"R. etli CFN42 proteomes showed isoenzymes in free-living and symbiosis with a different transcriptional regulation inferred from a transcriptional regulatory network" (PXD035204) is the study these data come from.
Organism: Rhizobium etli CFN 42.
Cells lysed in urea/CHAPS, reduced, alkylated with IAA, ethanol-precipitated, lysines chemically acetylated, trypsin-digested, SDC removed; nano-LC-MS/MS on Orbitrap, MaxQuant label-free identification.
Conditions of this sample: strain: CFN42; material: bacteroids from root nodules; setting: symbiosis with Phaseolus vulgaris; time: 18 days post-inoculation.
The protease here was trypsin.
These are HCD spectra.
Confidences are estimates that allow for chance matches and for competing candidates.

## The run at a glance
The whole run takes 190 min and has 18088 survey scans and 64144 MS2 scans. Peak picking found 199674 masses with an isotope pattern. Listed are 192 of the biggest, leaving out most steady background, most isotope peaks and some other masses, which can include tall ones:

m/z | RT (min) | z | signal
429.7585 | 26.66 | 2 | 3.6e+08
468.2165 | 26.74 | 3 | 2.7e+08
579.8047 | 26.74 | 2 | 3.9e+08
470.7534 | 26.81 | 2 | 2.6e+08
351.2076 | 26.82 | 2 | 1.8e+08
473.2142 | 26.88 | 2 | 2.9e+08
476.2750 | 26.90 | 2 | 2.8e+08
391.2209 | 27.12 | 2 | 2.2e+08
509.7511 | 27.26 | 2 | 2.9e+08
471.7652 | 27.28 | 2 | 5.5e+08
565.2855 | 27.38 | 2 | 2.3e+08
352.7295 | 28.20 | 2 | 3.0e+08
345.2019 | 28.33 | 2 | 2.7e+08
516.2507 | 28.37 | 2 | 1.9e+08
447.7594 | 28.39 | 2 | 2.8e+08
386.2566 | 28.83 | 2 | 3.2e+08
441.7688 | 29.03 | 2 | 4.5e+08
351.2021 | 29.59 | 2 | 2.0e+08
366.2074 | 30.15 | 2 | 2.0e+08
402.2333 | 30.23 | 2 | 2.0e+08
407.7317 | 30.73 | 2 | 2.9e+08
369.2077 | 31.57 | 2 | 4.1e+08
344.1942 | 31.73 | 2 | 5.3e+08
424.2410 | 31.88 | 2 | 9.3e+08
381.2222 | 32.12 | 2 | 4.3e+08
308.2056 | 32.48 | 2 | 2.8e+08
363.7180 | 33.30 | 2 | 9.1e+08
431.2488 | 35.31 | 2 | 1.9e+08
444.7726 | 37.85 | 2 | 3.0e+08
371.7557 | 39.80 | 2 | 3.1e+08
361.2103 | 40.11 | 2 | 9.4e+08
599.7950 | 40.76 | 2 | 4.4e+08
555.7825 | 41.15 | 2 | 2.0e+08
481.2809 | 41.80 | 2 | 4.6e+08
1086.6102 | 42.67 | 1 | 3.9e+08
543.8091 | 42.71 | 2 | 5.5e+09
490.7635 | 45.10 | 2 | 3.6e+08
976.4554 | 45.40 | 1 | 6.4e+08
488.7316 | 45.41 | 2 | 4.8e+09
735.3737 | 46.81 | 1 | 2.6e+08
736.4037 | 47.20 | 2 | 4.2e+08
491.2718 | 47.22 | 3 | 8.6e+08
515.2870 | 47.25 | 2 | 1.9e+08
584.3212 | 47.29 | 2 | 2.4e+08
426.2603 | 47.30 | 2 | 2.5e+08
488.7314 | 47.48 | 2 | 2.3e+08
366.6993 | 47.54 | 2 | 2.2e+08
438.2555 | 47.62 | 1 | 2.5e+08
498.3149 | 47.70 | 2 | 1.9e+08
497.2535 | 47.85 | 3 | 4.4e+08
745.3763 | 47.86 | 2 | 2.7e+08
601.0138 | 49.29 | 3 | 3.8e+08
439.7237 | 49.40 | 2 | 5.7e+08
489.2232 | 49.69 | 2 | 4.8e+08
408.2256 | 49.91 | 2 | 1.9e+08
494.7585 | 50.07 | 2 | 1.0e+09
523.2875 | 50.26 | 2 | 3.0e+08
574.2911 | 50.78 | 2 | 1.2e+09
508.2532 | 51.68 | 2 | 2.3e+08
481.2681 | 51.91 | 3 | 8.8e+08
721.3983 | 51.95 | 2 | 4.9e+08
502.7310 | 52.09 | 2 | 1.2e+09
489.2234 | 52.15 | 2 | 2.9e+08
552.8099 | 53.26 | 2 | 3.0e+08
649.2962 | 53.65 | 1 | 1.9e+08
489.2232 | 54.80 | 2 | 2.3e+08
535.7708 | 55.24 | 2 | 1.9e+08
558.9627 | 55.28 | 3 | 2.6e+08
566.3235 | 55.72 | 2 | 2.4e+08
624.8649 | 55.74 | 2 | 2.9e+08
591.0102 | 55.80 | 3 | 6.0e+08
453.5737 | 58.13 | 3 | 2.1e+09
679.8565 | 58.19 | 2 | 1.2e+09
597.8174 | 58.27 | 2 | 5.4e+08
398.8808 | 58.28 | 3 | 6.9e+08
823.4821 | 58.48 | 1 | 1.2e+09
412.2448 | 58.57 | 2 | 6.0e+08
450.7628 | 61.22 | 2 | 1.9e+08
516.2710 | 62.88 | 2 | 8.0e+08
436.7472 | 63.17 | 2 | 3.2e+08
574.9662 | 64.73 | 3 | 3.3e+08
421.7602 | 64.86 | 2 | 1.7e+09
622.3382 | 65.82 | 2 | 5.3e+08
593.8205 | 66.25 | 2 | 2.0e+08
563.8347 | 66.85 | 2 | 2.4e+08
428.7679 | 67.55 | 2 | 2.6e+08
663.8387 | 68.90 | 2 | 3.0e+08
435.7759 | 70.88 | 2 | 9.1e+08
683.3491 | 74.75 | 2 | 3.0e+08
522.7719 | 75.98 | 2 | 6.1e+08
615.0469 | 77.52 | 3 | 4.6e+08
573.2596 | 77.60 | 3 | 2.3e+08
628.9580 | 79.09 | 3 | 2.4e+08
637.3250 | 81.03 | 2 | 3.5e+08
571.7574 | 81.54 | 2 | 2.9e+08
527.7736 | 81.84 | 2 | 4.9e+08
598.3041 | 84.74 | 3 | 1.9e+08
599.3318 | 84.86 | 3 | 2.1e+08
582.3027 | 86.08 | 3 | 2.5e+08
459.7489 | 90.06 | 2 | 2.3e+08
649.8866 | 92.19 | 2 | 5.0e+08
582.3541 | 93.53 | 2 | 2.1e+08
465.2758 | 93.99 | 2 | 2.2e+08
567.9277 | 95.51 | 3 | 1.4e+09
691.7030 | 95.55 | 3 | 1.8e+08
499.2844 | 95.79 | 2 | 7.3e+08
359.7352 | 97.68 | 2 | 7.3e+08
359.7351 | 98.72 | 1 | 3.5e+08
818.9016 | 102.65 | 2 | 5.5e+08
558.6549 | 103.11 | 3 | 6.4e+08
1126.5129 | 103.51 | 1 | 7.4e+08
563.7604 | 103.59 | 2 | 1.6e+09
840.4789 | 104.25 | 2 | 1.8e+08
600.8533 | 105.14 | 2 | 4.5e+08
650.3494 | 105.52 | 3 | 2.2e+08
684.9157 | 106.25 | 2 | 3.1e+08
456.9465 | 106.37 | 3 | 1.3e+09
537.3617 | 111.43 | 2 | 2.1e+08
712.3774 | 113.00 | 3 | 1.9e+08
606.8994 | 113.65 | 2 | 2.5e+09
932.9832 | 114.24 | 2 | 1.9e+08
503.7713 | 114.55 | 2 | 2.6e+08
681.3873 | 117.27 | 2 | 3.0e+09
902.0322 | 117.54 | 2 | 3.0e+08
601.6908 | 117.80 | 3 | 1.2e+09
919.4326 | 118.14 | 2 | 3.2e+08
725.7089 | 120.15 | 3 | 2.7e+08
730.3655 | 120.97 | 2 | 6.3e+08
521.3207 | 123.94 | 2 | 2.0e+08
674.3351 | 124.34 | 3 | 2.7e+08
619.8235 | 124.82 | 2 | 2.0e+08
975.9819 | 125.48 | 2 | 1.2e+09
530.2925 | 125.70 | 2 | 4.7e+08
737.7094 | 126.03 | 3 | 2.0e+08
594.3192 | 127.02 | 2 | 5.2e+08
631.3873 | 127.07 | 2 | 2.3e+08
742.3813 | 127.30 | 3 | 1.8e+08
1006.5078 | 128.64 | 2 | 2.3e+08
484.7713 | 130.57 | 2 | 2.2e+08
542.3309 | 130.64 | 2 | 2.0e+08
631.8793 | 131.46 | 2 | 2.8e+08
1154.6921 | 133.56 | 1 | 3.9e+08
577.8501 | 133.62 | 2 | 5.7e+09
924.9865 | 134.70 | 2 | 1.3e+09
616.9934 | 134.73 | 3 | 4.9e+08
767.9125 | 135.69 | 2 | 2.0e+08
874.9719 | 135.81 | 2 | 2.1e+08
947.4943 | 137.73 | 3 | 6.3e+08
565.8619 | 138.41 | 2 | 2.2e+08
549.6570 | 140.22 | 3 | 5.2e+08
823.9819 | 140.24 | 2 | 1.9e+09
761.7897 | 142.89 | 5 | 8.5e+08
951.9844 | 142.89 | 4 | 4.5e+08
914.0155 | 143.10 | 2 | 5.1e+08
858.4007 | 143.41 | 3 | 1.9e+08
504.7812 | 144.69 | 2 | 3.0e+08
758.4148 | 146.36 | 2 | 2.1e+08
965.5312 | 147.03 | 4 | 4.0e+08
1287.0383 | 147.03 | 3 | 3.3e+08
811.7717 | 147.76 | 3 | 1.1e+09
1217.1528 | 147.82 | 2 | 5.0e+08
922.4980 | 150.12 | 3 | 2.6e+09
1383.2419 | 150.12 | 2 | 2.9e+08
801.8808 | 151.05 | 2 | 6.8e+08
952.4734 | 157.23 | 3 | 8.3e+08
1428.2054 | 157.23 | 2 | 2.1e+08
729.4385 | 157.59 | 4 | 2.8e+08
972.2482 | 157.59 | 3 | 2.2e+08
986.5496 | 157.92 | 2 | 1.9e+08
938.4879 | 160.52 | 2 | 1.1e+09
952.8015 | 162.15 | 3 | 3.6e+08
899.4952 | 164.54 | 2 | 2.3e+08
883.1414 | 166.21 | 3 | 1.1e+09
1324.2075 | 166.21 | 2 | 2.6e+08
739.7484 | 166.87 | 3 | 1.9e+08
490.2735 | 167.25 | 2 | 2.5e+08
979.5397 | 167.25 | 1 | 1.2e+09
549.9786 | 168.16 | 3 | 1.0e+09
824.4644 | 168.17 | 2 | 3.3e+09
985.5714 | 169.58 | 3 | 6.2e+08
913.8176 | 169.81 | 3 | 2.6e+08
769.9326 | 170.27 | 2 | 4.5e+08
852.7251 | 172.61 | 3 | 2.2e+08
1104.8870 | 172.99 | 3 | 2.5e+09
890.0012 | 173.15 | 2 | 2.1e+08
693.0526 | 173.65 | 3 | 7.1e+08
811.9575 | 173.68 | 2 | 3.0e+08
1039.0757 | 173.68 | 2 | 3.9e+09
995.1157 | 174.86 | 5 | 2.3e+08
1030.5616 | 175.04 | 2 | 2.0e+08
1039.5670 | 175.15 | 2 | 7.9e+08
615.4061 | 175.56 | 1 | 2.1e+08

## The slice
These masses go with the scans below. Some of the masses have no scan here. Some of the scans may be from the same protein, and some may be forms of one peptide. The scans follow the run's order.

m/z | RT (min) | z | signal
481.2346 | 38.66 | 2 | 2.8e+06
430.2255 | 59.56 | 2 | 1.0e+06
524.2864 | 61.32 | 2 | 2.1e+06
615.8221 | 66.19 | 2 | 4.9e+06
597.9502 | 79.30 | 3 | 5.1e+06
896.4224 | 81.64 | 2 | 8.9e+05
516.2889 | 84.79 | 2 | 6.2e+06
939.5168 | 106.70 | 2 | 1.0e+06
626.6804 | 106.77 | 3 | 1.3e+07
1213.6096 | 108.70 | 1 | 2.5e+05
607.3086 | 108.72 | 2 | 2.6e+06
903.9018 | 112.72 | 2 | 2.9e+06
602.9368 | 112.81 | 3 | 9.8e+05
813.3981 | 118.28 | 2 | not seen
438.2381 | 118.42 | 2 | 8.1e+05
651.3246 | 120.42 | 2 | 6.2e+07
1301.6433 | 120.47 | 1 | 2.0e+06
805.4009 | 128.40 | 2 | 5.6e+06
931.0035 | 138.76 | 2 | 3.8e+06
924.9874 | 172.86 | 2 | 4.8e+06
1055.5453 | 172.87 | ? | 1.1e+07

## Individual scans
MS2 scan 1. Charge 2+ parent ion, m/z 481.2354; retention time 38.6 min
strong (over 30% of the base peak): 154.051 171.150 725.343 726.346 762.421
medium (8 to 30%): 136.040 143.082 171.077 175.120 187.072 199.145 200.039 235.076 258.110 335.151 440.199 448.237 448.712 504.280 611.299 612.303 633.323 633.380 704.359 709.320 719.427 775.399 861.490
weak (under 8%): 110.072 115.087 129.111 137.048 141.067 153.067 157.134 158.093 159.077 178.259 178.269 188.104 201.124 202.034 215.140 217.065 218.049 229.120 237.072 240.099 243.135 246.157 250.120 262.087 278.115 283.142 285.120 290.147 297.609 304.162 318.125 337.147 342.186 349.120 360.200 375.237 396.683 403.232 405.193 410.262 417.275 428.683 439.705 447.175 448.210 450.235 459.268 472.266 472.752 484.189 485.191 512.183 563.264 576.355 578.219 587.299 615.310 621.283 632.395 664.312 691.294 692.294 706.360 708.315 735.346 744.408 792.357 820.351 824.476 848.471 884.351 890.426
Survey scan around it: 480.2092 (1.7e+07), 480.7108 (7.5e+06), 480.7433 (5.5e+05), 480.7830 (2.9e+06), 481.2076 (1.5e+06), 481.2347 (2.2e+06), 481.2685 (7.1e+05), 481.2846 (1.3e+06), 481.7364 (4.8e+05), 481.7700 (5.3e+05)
Putative peptide: ADAAQ[Deamidated]TLDR
ID confidence: strong
Source protein: Peptidoglycan-associated lipoprotein (omp2, Q2K4L9)
Assigned peaks: y(1) 175.120, y(2) 290.147, y(3) 403.232, y(4) 504.280, y(5) 633.323, y(6) 704.359, y(7) 775.399, y(8) 890.426, b(2) 187.072, b(3) 258.110, y(1)-NH3 158.093, y(5)-H2O 615.310, b(3)-H2O 240.099, a(2) 159.077

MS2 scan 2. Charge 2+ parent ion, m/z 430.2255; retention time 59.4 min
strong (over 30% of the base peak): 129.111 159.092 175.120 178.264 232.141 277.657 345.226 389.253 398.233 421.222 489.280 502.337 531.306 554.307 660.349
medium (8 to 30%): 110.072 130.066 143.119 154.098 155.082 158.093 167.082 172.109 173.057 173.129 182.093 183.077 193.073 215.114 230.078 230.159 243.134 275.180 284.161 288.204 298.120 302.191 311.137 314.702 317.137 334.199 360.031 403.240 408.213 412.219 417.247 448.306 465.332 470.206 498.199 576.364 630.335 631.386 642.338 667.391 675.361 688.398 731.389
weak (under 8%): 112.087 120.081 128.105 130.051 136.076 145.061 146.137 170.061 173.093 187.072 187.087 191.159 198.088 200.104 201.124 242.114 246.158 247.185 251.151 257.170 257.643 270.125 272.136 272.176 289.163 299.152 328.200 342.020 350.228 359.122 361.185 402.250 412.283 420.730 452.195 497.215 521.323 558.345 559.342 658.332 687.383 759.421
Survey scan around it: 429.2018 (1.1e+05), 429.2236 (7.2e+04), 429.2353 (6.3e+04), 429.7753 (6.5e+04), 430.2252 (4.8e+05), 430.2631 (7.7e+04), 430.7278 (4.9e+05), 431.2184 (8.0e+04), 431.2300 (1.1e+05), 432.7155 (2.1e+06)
Putative peptide: QAQ[Deamidated]WLGR
ID confidence: very strong
Source protein: Peptidoglycan-associated lipoprotein (omp2, Q2K4L9)
Assigned peaks: y(1) 175.120, y(2) 232.141, y(3) 345.226, y(4) 531.306, y(5) 660.349, y(6) 731.389, b(2) 200.104, y(1)-NH3 158.093, y(2)-NH3 215.114, y(3)-NH3 328.200, y(4)-NH3++ 257.643, b(2)-H2O 182.093, b(2)-NH3 183.077, b(3)-H2O 311.137, b(4)-H2O 497.215, b(4)-NH3 498.199, a(2) 172.109, prec-H2O++ 421.222, immonium R-NH3 112.087, immonium W 159.092

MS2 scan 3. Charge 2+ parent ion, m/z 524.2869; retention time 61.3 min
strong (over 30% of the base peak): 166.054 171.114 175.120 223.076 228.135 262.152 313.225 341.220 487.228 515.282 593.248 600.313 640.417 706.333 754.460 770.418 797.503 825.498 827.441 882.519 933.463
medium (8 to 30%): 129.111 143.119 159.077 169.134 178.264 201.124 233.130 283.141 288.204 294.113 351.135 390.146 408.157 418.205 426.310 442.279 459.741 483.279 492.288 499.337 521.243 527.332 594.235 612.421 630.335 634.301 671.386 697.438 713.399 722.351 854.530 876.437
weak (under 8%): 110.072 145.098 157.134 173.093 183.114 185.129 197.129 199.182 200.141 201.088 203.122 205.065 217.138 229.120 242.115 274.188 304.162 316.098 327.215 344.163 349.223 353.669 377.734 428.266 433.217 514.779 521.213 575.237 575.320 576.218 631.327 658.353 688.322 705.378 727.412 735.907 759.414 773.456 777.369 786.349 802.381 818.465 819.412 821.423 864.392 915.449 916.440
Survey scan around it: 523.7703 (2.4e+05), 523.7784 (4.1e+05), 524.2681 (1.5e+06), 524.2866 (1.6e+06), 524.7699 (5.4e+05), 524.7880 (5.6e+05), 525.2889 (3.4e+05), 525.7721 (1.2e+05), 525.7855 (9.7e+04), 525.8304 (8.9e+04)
Putative peptide: RAVTVLGGAGM[Oxidation]
ID confidence: very strong
Source protein: Peptidoglycan-associated lipoprotein (omp2, Q2K4L9)
Assigned peaks: y(1) 166.054, y(2) 223.076, y(3) 294.113, y(4) 351.135, y(5) 408.157, y(6) 521.243, b(3) 327.215, b(4) 428.266, b(5) 527.332, b(6) 640.417, b(7) 697.438, b(7)++ 349.223, b(8) 754.460, b(8)++ 377.734, b(9) 825.498, b(10) 882.519, y(2)-CH4SO 159.077, y(2)-H2O 205.065, a(5) 499.337, a(6) 612.421, a(9) 797.503, a(10) 854.530, prec-CH4SO++ 492.288, prec-H2O++ 515.282, LGG internal 228.135

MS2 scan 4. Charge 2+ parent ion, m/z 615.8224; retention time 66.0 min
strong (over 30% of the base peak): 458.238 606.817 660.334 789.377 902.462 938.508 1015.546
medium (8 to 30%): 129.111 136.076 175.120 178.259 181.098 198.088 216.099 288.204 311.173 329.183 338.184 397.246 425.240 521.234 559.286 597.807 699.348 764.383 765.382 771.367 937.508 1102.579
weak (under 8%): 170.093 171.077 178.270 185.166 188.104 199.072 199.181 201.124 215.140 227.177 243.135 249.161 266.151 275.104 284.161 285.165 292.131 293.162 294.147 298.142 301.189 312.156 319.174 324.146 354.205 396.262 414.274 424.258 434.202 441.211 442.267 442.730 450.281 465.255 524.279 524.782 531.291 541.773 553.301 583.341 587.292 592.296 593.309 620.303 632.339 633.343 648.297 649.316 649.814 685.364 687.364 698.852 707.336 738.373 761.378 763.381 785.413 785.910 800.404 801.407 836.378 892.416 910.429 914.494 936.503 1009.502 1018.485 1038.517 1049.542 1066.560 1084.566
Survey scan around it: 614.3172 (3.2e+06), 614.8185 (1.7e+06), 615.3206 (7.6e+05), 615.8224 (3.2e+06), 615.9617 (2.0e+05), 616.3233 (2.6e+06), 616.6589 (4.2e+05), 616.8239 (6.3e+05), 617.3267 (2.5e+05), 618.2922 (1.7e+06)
Putative peptide: QSLIETTPADR
ID confidence: very strong
Source protein: Mannonate dehydratase (uxuAb, Q2K1T3)
Assigned peaks: y(1) 175.120, y(4) 458.238, y(5) 559.286, y(6) 660.334, y(7) 789.377, y(8) 902.462, y(9) 1015.546, y(10) 1102.579, b(2) 216.099, b(3) 329.183, b(4) 442.267, y(4)-NH3 441.211, y(7)-H2O 771.367, y(8)-H2O++ 442.730, y(10)-H2O 1084.566, b(2)-H2O 198.088, b(2)-NH3 199.072, b(3)-H2O 311.173, b(3)-NH3 312.156, b(4)-H2O 424.258, b(4)-NH3 425.240, b(5)-H2O 553.301, b(10)-H2O 1038.517, a(2) 188.104, a(3) 301.189, a(4) 414.274, prec-H2O++ 606.817, LI-CO internal 199.181, SL internal 201.124, IE-CO internal 215.140, LI internal 227.177, IE internal 243.135

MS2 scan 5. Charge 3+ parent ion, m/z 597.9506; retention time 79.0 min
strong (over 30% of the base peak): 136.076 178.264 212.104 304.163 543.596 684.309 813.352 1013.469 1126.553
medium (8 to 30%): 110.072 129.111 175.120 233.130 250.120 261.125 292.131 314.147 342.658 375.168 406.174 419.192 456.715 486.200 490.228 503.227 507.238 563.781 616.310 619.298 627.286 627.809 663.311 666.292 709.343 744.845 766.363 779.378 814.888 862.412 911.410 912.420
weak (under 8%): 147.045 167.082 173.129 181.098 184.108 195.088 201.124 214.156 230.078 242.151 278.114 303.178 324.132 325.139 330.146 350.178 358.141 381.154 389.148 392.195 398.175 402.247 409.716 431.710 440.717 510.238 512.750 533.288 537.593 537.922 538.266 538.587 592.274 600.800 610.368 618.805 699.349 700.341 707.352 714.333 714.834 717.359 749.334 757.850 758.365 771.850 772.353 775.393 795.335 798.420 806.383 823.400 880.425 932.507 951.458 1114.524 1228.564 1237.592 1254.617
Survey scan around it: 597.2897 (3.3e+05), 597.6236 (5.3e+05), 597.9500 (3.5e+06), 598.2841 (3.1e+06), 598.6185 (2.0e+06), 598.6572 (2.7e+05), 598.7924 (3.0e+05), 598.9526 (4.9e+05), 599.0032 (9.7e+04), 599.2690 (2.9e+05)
Putative peptide: YPNYQITVEGHADER
ID confidence: very strong
Source protein: Peptidoglycan-associated lipoprotein (omp2, Q2K4L9)
Assigned peaks: y(1) 175.120, y(2) 304.163, y(3) 419.192, y(4) 490.228, y(5) 627.286, y(5)++ 314.147, y(6) 684.309, y(6)++ 342.658, y(7) 813.352, y(8) 912.420, y(8)++ 456.715, y(9) 1013.469, y(9)++ 507.238, y(10) 1126.553, y(10)++ 563.781, y(11) 1254.617, y(11)++ 627.809, y(12)++ 709.343, y(13)++ 766.363, y(14)++ 814.888, y(14)+++ 543.596, b(2) 261.125, b(3) 375.168, b(5) 666.292, b(6) 779.378, b(7) 880.425, b(13)++ 744.845, y(7)-H2O 795.335, y(7)-H2O++ 398.175, y(11)-NH3 1237.592, y(11)-H2O++ 618.805, y(11)-NH3++ 619.298, y(12)-H2O++ 700.341, y(13)-NH3++ 757.850, y(14)-NH3++ 806.383, b(3)-NH3 358.141, b(7)-H2O 862.412, a(2) 233.130, prec-NH3+++ 592.274, TV-CO internal 173.129, PN-CO internal 184.108, GH internal 195.088, TV internal 201.124, PN internal 212.104, QI-CO internal 214.156, QI internal 242.151, NY-CO internal 250.120, NY internal 278.114, YQ internal 292.131, EGH internal 324.132, GHAD internal 381.154, NYQ internal 406.174, PNYQ internal 503.227, PNYQI internal 616.310, PNYQIT internal 717.359, immonium H 110.072, immonium Y 136.076

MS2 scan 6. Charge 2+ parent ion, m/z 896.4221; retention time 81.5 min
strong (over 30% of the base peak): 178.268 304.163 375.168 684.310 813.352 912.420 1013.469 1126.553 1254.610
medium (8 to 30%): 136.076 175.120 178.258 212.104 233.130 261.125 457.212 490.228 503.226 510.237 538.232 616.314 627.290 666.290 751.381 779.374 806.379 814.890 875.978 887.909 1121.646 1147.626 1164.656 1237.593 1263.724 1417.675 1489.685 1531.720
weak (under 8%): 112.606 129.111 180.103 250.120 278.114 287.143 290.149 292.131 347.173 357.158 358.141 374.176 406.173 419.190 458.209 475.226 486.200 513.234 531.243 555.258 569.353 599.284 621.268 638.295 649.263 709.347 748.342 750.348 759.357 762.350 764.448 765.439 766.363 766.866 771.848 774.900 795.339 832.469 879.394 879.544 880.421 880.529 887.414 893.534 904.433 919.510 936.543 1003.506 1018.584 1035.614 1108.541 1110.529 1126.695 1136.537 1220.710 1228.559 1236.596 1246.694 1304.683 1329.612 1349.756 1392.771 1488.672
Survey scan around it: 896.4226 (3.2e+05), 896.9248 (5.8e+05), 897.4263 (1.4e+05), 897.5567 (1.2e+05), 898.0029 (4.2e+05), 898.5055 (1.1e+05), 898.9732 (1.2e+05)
Same neutral mass as scan 5, in a different charge state, but 2 min later. The peaks in common include that scan's y(7), y(8), y(9), y(10), y(11), y(12)++, y(13)++ and y(14)++.
Putative peptide: YPNYQITVEGHADER
ID confidence: very strong
Source protein: Peptidoglycan-associated lipoprotein (omp2, Q2K4L9)
Assigned peaks: y(1) 175.120, y(2) 304.163, y(3) 419.190, y(4) 490.228, y(5) 627.290, y(6) 684.310, y(7) 813.352, y(8) 912.420, y(9) 1013.469, y(10) 1126.553, y(11) 1254.610, y(12) 1417.675, y(12)++ 709.347, y(13) 1531.720, y(13)++ 766.363, y(14)++ 814.890, b(2) 261.125, b(3) 375.168, b(4) 538.232, b(5) 666.290, b(6) 779.374, b(7) 880.421, b(9) 1108.541, b(13) 1488.672, y(7)-H2O 795.339, y(11)-H2O 1236.596, y(11)-NH3 1237.593, y(14)-NH3++ 806.379, b(3)-H2O 357.158, b(3)-NH3 358.141, b(5)-NH3 649.263, b(6)-NH3 762.350, a(2) 233.130, a(3) 347.173, a(4) 510.237, a(5) 638.295, a(6) 751.381, prec-H2O++ 887.414, prec-NH3++ 887.909, PN internal 212.104, NY-CO internal 250.120, NY internal 278.114, YQ internal 292.131, NYQ internal 406.173, PNYQ internal 503.226, PNYQI internal 616.314, immonium Y 136.076, y(13)++ M+1 766.866, b(13) M+1 1489.685

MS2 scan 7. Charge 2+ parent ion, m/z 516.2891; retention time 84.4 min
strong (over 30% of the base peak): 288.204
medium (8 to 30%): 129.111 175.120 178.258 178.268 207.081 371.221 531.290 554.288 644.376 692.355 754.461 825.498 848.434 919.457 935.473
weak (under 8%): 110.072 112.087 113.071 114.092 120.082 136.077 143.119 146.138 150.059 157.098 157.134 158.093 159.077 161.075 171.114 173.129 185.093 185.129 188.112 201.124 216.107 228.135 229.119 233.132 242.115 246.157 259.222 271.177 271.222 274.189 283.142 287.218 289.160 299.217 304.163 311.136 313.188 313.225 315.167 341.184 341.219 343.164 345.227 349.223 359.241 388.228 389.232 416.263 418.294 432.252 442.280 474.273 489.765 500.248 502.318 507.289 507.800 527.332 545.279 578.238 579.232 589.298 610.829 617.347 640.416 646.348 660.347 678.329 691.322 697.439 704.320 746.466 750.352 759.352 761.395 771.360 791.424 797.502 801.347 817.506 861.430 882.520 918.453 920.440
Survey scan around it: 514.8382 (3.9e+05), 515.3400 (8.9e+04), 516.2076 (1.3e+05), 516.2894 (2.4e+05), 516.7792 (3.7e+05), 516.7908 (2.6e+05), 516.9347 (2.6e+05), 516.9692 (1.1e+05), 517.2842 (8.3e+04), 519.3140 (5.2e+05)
Compared with scan 3, the neutral mass is about 16.00 Da lighter. Recurring here: scan 3's b(5), b(6), b(7), b(7)++, b(8), b(9) and b(10). Shifted by that mass: that scan's y(1) to 150.059, y(2) to 207.081.
Putative peptide: RAVTVLGGAGM
ID confidence: very strong
Source protein: Peptidoglycan-associated lipoprotein (omp2, Q2K4L9)
Assigned peaks: y(1) 150.059, y(2) 207.081, b(5) 527.332, b(6) 640.416, b(7) 697.439, b(7)++ 349.223, b(8) 754.461, b(9) 825.498, b(10) 882.520, a(3) 299.217, a(9) 797.502, prec-H2O++ 507.289, immonium R-NH3 112.087
Probably mixed in: LGGLIC[Carbamidomethyl]NER, charge 2, m/z 516.27; its peaks: b(2) 171.114, y(1) 175.120, b(3) 228.135, y(2) 304.163, b(4) 341.219, y(4) 578.238, y(5) 691.322, y(7) 861.430, y(8) 918.453

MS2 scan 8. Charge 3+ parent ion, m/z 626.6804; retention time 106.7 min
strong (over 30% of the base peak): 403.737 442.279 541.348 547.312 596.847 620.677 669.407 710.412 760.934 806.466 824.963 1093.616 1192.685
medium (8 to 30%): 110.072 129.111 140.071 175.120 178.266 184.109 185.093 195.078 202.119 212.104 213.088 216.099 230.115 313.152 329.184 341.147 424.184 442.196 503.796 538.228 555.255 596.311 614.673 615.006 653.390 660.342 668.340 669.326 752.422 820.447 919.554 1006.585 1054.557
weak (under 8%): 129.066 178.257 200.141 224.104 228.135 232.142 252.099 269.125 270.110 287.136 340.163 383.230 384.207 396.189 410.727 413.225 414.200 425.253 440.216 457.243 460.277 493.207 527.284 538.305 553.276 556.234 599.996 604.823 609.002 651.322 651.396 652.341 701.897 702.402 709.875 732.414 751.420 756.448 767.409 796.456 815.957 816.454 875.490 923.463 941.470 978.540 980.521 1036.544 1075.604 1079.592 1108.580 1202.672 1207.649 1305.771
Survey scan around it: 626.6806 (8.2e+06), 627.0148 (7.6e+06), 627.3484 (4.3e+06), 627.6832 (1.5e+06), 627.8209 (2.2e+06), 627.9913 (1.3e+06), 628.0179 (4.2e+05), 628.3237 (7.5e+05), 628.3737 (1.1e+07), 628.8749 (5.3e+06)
Putative peptide: QTGATNIVSSLHQVPIGR
ID confidence: very strong
Source protein: Mannonate dehydratase (uxuAb, Q2K1T3)
Assigned peaks: y(1) 175.120, y(2) 232.142, y(4) 442.279, y(5) 541.348, y(6) 669.407, y(7) 806.466, y(7)++ 403.737, y(8) 919.554, y(8)++ 460.277, y(9) 1006.585, y(9)++ 503.796, y(10) 1093.616, y(10)++ 547.312, y(11) 1192.685, y(11)++ 596.847, y(12) 1305.771, y(12)++ 653.390, y(13)++ 710.412, y(14)++ 760.934, y(15)++ 796.456, y(16)++ 824.963, y(17)++ 875.490, b(2) 230.115, b(3) 287.136, b(15)++ 767.409, y(4)-NH3 425.253, y(10)-H2O 1075.604, y(10)-H2O++ 538.305, y(13)-NH3++ 701.897, y(14)-NH3++ 752.422, y(16)-H2O++ 815.957, y(16)-NH3++ 816.454, b(2)-H2O 212.104, b(2)-NH3 213.088, b(3)-H2O 269.125, b(3)-NH3 270.110, b(4)-H2O 340.163, b(4)-NH3 341.147, b(5)-NH3 442.196, b(6)-H2O 555.255, b(6)-NH3 556.234, b(7)-H2O 668.340, b(7)-NH3 669.326, b(10)-H2O 941.470, b(11)-H2O 1054.557, b(12)-H2O++ 596.311, b(13)-H2O++ 660.342, b(14)-H2O++ 709.875, a(2) 202.119, prec-H2O+++ 620.677, GA internal 129.066, NI-CO internal 200.141, TN internal 216.099, NI internal 228.135, TNI internal 329.184, immonium H 110.072, y(13)-NH3++ M+1 702.402

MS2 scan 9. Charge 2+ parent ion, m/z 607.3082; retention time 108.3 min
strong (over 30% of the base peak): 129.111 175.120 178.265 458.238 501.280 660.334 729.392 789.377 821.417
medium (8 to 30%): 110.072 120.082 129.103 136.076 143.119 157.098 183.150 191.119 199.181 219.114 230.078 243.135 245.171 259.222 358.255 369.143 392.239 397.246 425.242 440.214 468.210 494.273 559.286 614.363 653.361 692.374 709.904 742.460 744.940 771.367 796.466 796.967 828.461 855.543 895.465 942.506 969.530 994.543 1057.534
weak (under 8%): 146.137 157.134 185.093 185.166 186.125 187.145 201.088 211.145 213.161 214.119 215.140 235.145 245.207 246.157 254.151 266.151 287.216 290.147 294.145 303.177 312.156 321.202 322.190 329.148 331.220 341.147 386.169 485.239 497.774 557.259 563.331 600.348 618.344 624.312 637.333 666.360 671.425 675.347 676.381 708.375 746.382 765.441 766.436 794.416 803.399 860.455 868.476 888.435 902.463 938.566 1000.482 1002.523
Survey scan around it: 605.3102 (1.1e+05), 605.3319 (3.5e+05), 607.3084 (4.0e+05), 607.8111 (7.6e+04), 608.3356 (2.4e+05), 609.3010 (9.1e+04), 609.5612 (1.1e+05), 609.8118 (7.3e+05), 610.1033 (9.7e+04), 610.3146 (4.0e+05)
Compared with scan 4, the neutral mass is about 17.03 Da lighter. Shared peaks include that scan's y(1), y(4), y(5), y(6), y(7) and y(8). Shifted by that mass: scan 4's b(3) to 312.156, b(4) to 425.242.
Putative peptide: [Gln->pyro-Glu]-QSLIETTPADR
ID confidence: very strong
Source protein: Mannonate dehydratase (uxuAb, Q2K1T3)
Assigned peaks: y(1) 175.120, y(2) 290.147, y(4) 458.238, y(5) 559.286, y(6) 660.334, y(7) 789.377, y(8) 902.463, b(3) 312.156, b(4) 425.242, y(7)-H2O 771.367, b(3)-H2O 294.145, a(4) 397.246

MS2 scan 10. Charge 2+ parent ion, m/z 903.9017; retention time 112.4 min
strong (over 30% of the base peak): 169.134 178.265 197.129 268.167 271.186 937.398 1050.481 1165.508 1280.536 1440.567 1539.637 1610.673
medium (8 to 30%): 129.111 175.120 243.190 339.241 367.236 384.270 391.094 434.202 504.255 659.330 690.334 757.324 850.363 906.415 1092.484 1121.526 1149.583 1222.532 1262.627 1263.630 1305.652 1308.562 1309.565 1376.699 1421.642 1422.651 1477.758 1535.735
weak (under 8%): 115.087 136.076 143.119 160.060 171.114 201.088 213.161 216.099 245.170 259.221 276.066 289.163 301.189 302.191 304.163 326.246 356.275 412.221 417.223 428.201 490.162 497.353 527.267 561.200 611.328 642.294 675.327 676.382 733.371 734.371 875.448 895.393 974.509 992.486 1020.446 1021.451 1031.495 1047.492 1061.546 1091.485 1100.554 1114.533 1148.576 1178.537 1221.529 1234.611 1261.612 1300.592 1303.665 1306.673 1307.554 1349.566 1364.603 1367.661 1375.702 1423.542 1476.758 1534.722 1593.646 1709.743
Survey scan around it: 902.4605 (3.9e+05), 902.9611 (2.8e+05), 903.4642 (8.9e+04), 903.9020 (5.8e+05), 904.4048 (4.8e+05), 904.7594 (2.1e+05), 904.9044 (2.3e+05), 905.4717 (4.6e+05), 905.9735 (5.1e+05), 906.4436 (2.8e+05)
Putative peptide: PVAVC[Carbamidomethyl]DDISC[Carbamidomethyl]WSQNR
ID confidence: very strong
Source protein: Peptidoglycan-associated lipoprotein (omp2, Q2K4L9)
Assigned peaks: y(1) 175.120, y(2) 289.163, y(3) 417.223, y(4) 504.255, y(5) 690.334, y(6) 850.363, y(7) 937.398, y(8) 1050.481, y(9) 1165.508, y(10) 1280.536, y(11) 1440.567, y(12) 1539.637, y(13) 1610.673, y(14) 1709.743, b(2) 197.129, b(3) 268.167, b(4) 367.236, b(5) 527.267, b(6) 642.294, b(7) 757.324, y(11)-NH3 1423.542, y(13)-NH3 1593.646, a(2) 169.134, a(4) 339.241, prec-NH3++ 895.393, VA-CO internal 143.119, VA internal 171.114, SQ internal 216.099, C[Carbamidomethyl]D internal 276.066, C[Carbamidomethyl]DD internal 391.094, VC[Carbamidomethyl]DD internal 490.162

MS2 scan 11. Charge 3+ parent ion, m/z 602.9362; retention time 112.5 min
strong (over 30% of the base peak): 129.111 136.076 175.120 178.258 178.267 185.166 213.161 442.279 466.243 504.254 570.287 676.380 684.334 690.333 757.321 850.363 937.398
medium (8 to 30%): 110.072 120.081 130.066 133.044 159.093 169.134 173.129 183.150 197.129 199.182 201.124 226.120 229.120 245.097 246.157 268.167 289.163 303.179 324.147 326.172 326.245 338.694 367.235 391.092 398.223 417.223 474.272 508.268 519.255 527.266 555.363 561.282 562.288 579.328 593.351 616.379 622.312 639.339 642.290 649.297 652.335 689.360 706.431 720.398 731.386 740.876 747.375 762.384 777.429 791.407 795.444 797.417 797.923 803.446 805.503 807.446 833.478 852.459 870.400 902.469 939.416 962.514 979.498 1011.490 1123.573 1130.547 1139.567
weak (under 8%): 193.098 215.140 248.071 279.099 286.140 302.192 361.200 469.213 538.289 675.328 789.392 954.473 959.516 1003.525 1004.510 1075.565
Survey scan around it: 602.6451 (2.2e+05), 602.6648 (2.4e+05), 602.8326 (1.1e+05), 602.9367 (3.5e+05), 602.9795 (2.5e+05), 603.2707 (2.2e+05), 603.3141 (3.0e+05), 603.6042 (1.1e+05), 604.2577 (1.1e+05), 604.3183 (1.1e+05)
The same neutral mass as scan 10, in a different charge state and at about the same time. Shared peaks include that scan's b(7), y(1), y(2), y(3), y(4), y(5), y(6) and y(7).
Putative peptide: PVAVC[Carbamidomethyl]DDISC[Carbamidomethyl]WSQNR
ID confidence: very strong
Source protein: Peptidoglycan-associated lipoprotein (omp2, Q2K4L9)
Assigned peaks: y(1) 175.120, y(2) 289.163, y(3) 417.223, y(4) 504.254, y(5) 690.333, y(6) 850.363, y(7) 937.398, b(2) 197.129, b(3) 268.167, b(4) 367.235, b(5) 527.266, b(6) 642.290, b(7) 757.321, b(8) 870.400, a(2) 169.134, C[Carbamidomethyl]DD internal 391.092, immonium C(cam) 133.044, immonium W 159.093

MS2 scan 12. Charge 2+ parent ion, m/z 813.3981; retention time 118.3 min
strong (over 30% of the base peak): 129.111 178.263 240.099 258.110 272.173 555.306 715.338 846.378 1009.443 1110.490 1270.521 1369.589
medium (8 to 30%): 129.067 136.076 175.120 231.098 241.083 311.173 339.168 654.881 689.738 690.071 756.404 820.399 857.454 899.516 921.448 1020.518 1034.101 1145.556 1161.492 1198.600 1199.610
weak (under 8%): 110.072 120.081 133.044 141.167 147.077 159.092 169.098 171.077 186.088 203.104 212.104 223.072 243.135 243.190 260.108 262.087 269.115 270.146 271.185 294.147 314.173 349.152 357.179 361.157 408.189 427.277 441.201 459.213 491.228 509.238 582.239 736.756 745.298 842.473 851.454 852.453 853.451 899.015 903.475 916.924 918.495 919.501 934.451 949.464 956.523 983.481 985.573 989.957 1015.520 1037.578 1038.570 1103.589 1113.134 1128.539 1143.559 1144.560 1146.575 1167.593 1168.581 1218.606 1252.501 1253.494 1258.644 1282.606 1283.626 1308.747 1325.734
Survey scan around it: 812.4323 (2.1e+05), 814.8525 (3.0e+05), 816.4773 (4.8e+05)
Putative peptide: TELDFVTPTGATAM[Oxidation]R
ID confidence: strong
Source protein: Mannonate dehydratase (uxuAb, Q2K1T3)
Assigned peaks: y(1) 175.120, y(8) 820.399, y(9) 921.448, y(10) 1020.518, y(11) 1167.593, y(12) 1282.606, b(2) 231.098, b(4) 459.213, y(8)-CH4SO 756.404, y(9)-CH4SO 857.454, y(10)-CH4SO 956.523, y(11)-CH4SO 1103.589, b(4)-H2O 441.201, a(2) 203.104, immonium F 120.081
Probably mixed in: EQVC[Carbamidomethyl]TYMC[Carbamidomethyl]PWPR, charge 2, m/z 813.85; its peaks: b(2) 258.110, y(2) 272.173, b(3) 357.179, y(4) 555.306, y(5) 715.338, y(6) 846.378, y(7) 1009.443, y(8) 1110.490, y(9) 1270.521, y(10) 1369.589

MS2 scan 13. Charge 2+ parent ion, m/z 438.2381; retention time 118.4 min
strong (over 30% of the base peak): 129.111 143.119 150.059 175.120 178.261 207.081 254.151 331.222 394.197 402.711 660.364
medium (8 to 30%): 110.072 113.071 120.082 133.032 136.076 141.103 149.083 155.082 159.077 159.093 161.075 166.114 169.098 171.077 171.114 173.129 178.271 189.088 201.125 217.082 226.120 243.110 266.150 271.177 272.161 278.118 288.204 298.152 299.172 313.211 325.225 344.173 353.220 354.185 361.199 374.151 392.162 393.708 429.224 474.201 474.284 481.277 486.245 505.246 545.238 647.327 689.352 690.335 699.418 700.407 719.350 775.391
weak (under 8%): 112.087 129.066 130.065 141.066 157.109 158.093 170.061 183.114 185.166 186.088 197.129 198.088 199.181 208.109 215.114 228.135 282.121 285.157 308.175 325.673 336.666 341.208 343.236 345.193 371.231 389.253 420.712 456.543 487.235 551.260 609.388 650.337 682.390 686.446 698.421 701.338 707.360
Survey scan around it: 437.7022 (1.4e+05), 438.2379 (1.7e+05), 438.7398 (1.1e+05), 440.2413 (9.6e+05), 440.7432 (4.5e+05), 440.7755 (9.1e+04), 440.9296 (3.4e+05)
Relative to scan 7, the neutral mass is about 156.10 Da lighter. Recurring here: that scan's y(1) and y(2). Shifted by that mass: scan 7's b(5) to 371.231 (b(4) here).
Putative peptide: AVTVLGGAGM
ID confidence: very strong
Source protein: Peptidoglycan-associated lipoprotein (omp2, Q2K4L9)
Assigned peaks: y(1) 150.059, y(2) 207.081, y(3) 278.118, y(5) 392.162, y(6) 505.246, b(2) 171.114, b(3) 272.161, b(4) 371.231, b(3)-H2O 254.151, b(4)-H2O 353.220, a(2) 143.119, a(4) 343.236, GGA internal 186.088, LGG internal 228.135, GGAG internal 243.110, LGGA internal 299.172

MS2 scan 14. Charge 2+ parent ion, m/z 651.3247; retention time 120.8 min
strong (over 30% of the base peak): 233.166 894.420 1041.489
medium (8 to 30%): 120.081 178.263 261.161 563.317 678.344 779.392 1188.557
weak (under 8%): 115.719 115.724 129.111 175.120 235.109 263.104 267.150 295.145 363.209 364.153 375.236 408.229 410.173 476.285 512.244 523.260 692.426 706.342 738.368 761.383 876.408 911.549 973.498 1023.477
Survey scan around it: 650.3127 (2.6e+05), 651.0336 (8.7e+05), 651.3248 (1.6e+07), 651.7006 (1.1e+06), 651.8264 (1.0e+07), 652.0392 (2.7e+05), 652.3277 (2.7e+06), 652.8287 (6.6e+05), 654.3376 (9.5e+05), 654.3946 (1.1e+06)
Putative peptide: IFFDTDSTSIR
ID confidence: very strong
Source protein: Peptidoglycan-associated lipoprotein (omp2, Q2K4L9)
Assigned peaks: y(1) 175.120, y(3) 375.236, y(4) 476.285, y(5) 563.317, y(6) 678.344, y(7) 779.392, y(8) 894.420, y(9) 1041.489, y(10) 1188.557, b(2) 261.161, b(3) 408.229, b(4) 523.260, y(7)-H2O 761.383, y(8)-H2O 876.408, y(9)-H2O 1023.477, y(9)-H2O++ 512.244, a(2) 233.166, FD-CO internal 235.109, FD internal 263.104, FF-CO internal 267.150, FF internal 295.145, FDT internal 364.153, FFD internal 410.173, immonium F 120.081

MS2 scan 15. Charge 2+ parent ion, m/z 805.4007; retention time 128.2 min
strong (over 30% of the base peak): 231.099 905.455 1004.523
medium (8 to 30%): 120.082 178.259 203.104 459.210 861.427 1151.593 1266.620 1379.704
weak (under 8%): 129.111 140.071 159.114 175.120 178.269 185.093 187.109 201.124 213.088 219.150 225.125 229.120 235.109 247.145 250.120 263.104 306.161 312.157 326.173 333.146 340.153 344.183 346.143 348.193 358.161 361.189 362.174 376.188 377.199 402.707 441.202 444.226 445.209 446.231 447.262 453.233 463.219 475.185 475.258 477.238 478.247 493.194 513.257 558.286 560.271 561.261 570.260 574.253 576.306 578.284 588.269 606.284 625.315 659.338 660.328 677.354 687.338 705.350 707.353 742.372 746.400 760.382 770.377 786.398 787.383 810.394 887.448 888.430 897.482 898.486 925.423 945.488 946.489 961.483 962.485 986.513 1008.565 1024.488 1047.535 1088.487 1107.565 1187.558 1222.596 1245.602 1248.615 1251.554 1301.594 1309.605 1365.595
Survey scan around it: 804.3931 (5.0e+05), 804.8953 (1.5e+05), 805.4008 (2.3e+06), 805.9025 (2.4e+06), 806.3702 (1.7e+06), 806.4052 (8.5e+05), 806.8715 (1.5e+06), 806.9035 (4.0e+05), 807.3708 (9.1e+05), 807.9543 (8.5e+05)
Against scan 12, the neutral mass is about 15.99 Da lighter. Recurring here: scan 12's b(2), b(4) and y(1). Shifted by that mass: scan 12's y(9) to 905.455, y(10) to 1004.523, y(11) to 1151.593, y(12) to 1266.620.
Putative peptide: TELDFVTPTGATAMR
ID confidence: very strong
Source protein: Mannonate dehydratase (uxuAb, Q2K1T3)
Assigned peaks: y(1) 175.120, y(2) 306.161, y(3) 377.199, y(4) 478.247, y(7) 707.353, y(8)++ 402.707, y(9) 905.455, y(9)++ 453.233, y(10) 1004.523, y(11) 1151.593, y(11)++ 576.306, y(12) 1266.620, y(13) 1379.704, b(2) 231.099, b(3) 344.183, b(4) 459.210, b(5) 606.284, b(6) 705.350, y(8)-H2O 786.398, y(8)-NH3 787.383, y(9)-H2O 887.448, y(9)-NH3 888.430, y(9)-H2O++ 444.226, y(10)-H2O 986.513, y(12)-H2O 1248.615, b(2)-H2O 213.088, b(3)-H2O 326.173, b(4)-H2O 441.202, b(5)-H2O 588.269, b(6)-H2O 687.338, a(2) 203.104, a(5) 578.284, a(6) 677.354, VT internal 201.124, FV-CO internal 219.150, LD internal 229.120, DF-CO internal 235.109, FV internal 247.145, DF internal 263.104, ELD-H2O internal 340.153, FVT internal 348.193, ELD internal 358.161, DFV internal 362.174, LDF internal 376.188, DFVT internal 463.219, LDFV internal 475.258, immonium F 120.082

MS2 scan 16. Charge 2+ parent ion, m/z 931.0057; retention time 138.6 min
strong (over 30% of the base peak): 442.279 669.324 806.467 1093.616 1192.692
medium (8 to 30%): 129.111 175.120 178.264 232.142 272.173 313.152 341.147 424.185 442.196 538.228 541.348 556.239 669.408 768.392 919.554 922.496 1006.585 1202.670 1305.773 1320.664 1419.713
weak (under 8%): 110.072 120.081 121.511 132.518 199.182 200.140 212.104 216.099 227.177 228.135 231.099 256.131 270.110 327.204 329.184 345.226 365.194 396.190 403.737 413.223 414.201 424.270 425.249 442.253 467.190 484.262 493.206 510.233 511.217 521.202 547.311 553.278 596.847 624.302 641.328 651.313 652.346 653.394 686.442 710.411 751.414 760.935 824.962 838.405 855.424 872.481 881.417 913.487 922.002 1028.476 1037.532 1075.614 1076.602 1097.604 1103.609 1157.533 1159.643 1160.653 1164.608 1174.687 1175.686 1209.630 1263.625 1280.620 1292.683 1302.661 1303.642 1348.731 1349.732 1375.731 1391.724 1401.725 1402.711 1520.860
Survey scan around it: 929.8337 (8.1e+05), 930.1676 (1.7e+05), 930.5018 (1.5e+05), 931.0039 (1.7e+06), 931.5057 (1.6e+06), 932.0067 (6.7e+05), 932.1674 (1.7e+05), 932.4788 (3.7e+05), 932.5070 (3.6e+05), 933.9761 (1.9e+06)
Compared with scan 8, the neutral mass is about 17.02 Da lighter. The peaks in common include that scan's y(10)++, y(11), y(11)++, y(12), y(12)++, y(13)++, y(14)++ and y(16)++. Moved by the same mass: scan 8's b(3) to 270.110.
Putative peptide: [Gln->pyro-Glu]-QTGATNIVSSLHQVPIGR
ID confidence: very strong
Source protein: Mannonate dehydratase (uxuAb, Q2K1T3)
Assigned peaks: y(1) 175.120, y(2) 232.142, y(3) 345.226, y(4) 442.279, y(5) 541.348, y(6) 669.408, y(7) 806.467, y(8) 919.554, y(9) 1006.585, y(10) 1093.616, y(10)++ 547.311, y(11) 1192.692, y(11)++ 596.847, y(12) 1305.773, y(12)++ 653.394, y(13)++ 710.411, y(14) 1520.860, y(14)++ 760.935, y(16)++ 824.962, b(3) 270.110, b(4) 341.147, b(5) 442.196, b(6) 556.239, b(7) 669.324, b(8) 768.392, b(9) 855.424, b(13) 1320.664, y(4)-H2O 424.270, y(4)-NH3 425.249, y(10)-H2O 1075.614, b(5)-H2O 424.185, b(6)-H2O 538.228, b(7)-H2O 651.313, b(9)-NH3 838.405, b(11)-H2O 1037.532, b(13)-H2O 1302.661, b(13)-NH3 1303.642, b(14)-H2O 1401.725, b(14)-NH3 1402.711, a(4) 313.152, a(5) 414.201, a(7) 641.328, prec-H2O++ 922.002, prec-NH3++ 922.496, NI-CO internal 200.140, TN internal 216.099, NI internal 228.135, NIV internal 327.204, TNI internal 329.184, HQV internal 365.194, immonium H 110.072

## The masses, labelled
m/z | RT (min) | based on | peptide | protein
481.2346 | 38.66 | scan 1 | ADAAQ[Deamidated]TLDR | omp2
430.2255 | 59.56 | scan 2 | QAQ[Deamidated]WLGR | omp2
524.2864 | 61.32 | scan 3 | RAVTVLGGAGM[Oxidation] | omp2
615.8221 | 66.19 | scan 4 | QSLIETTPADR | uxuAb
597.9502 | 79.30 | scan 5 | YPNYQITVEGHADER | omp2
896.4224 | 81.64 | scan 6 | YPNYQITVEGHADER | omp2
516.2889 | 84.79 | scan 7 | RAVTVLGGAGM | omp2
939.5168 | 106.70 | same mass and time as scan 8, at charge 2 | QTGATNIVSSLHQVPIGR | uxuAb
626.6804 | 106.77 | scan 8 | QTGATNIVSSLHQVPIGR | uxuAb
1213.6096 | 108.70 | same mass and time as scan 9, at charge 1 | [Gln->pyro-Glu]-QSLIETTPADR | uxuAb
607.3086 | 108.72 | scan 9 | [Gln->pyro-Glu]-QSLIETTPADR | uxuAb
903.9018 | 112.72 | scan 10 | PVAVC[Carbamidomethyl]DDISC[Carbamidomethyl]WSQNR | omp2
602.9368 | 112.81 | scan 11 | PVAVC[Carbamidomethyl]DDISC[Carbamidomethyl]WSQNR | omp2
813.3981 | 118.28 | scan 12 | TELDFVTPTGATAM[Oxidation]R | uxuAb
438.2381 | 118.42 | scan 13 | AVTVLGGAGM | omp2
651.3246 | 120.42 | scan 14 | IFFDTDSTSIR | omp2
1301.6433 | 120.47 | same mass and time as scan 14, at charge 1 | IFFDTDSTSIR | omp2
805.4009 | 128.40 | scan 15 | TELDFVTPTGATAMR | uxuAb
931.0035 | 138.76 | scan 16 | [Gln->pyro-Glu]-QTGATNIVSSLHQVPIGR | uxuAb
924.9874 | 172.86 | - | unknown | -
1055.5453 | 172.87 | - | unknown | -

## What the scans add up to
- Scans 1, 2, 3, 5, 6, 7, 10, 11, 13 and 14: 7 peptides of Peptidoglycan-associated lipoprotein (omp2, Q2K4L9). These scans cover residues 71-112 and 153-178 of its 178 residues.
- Scans 4, 8, 9, 12, 15 and 16: 3 peptides of Mannonate dehydratase (uxuAb, Q2K1T3). These scans cover residues 21-38, 49-59 and 118-132 of its 395 residues.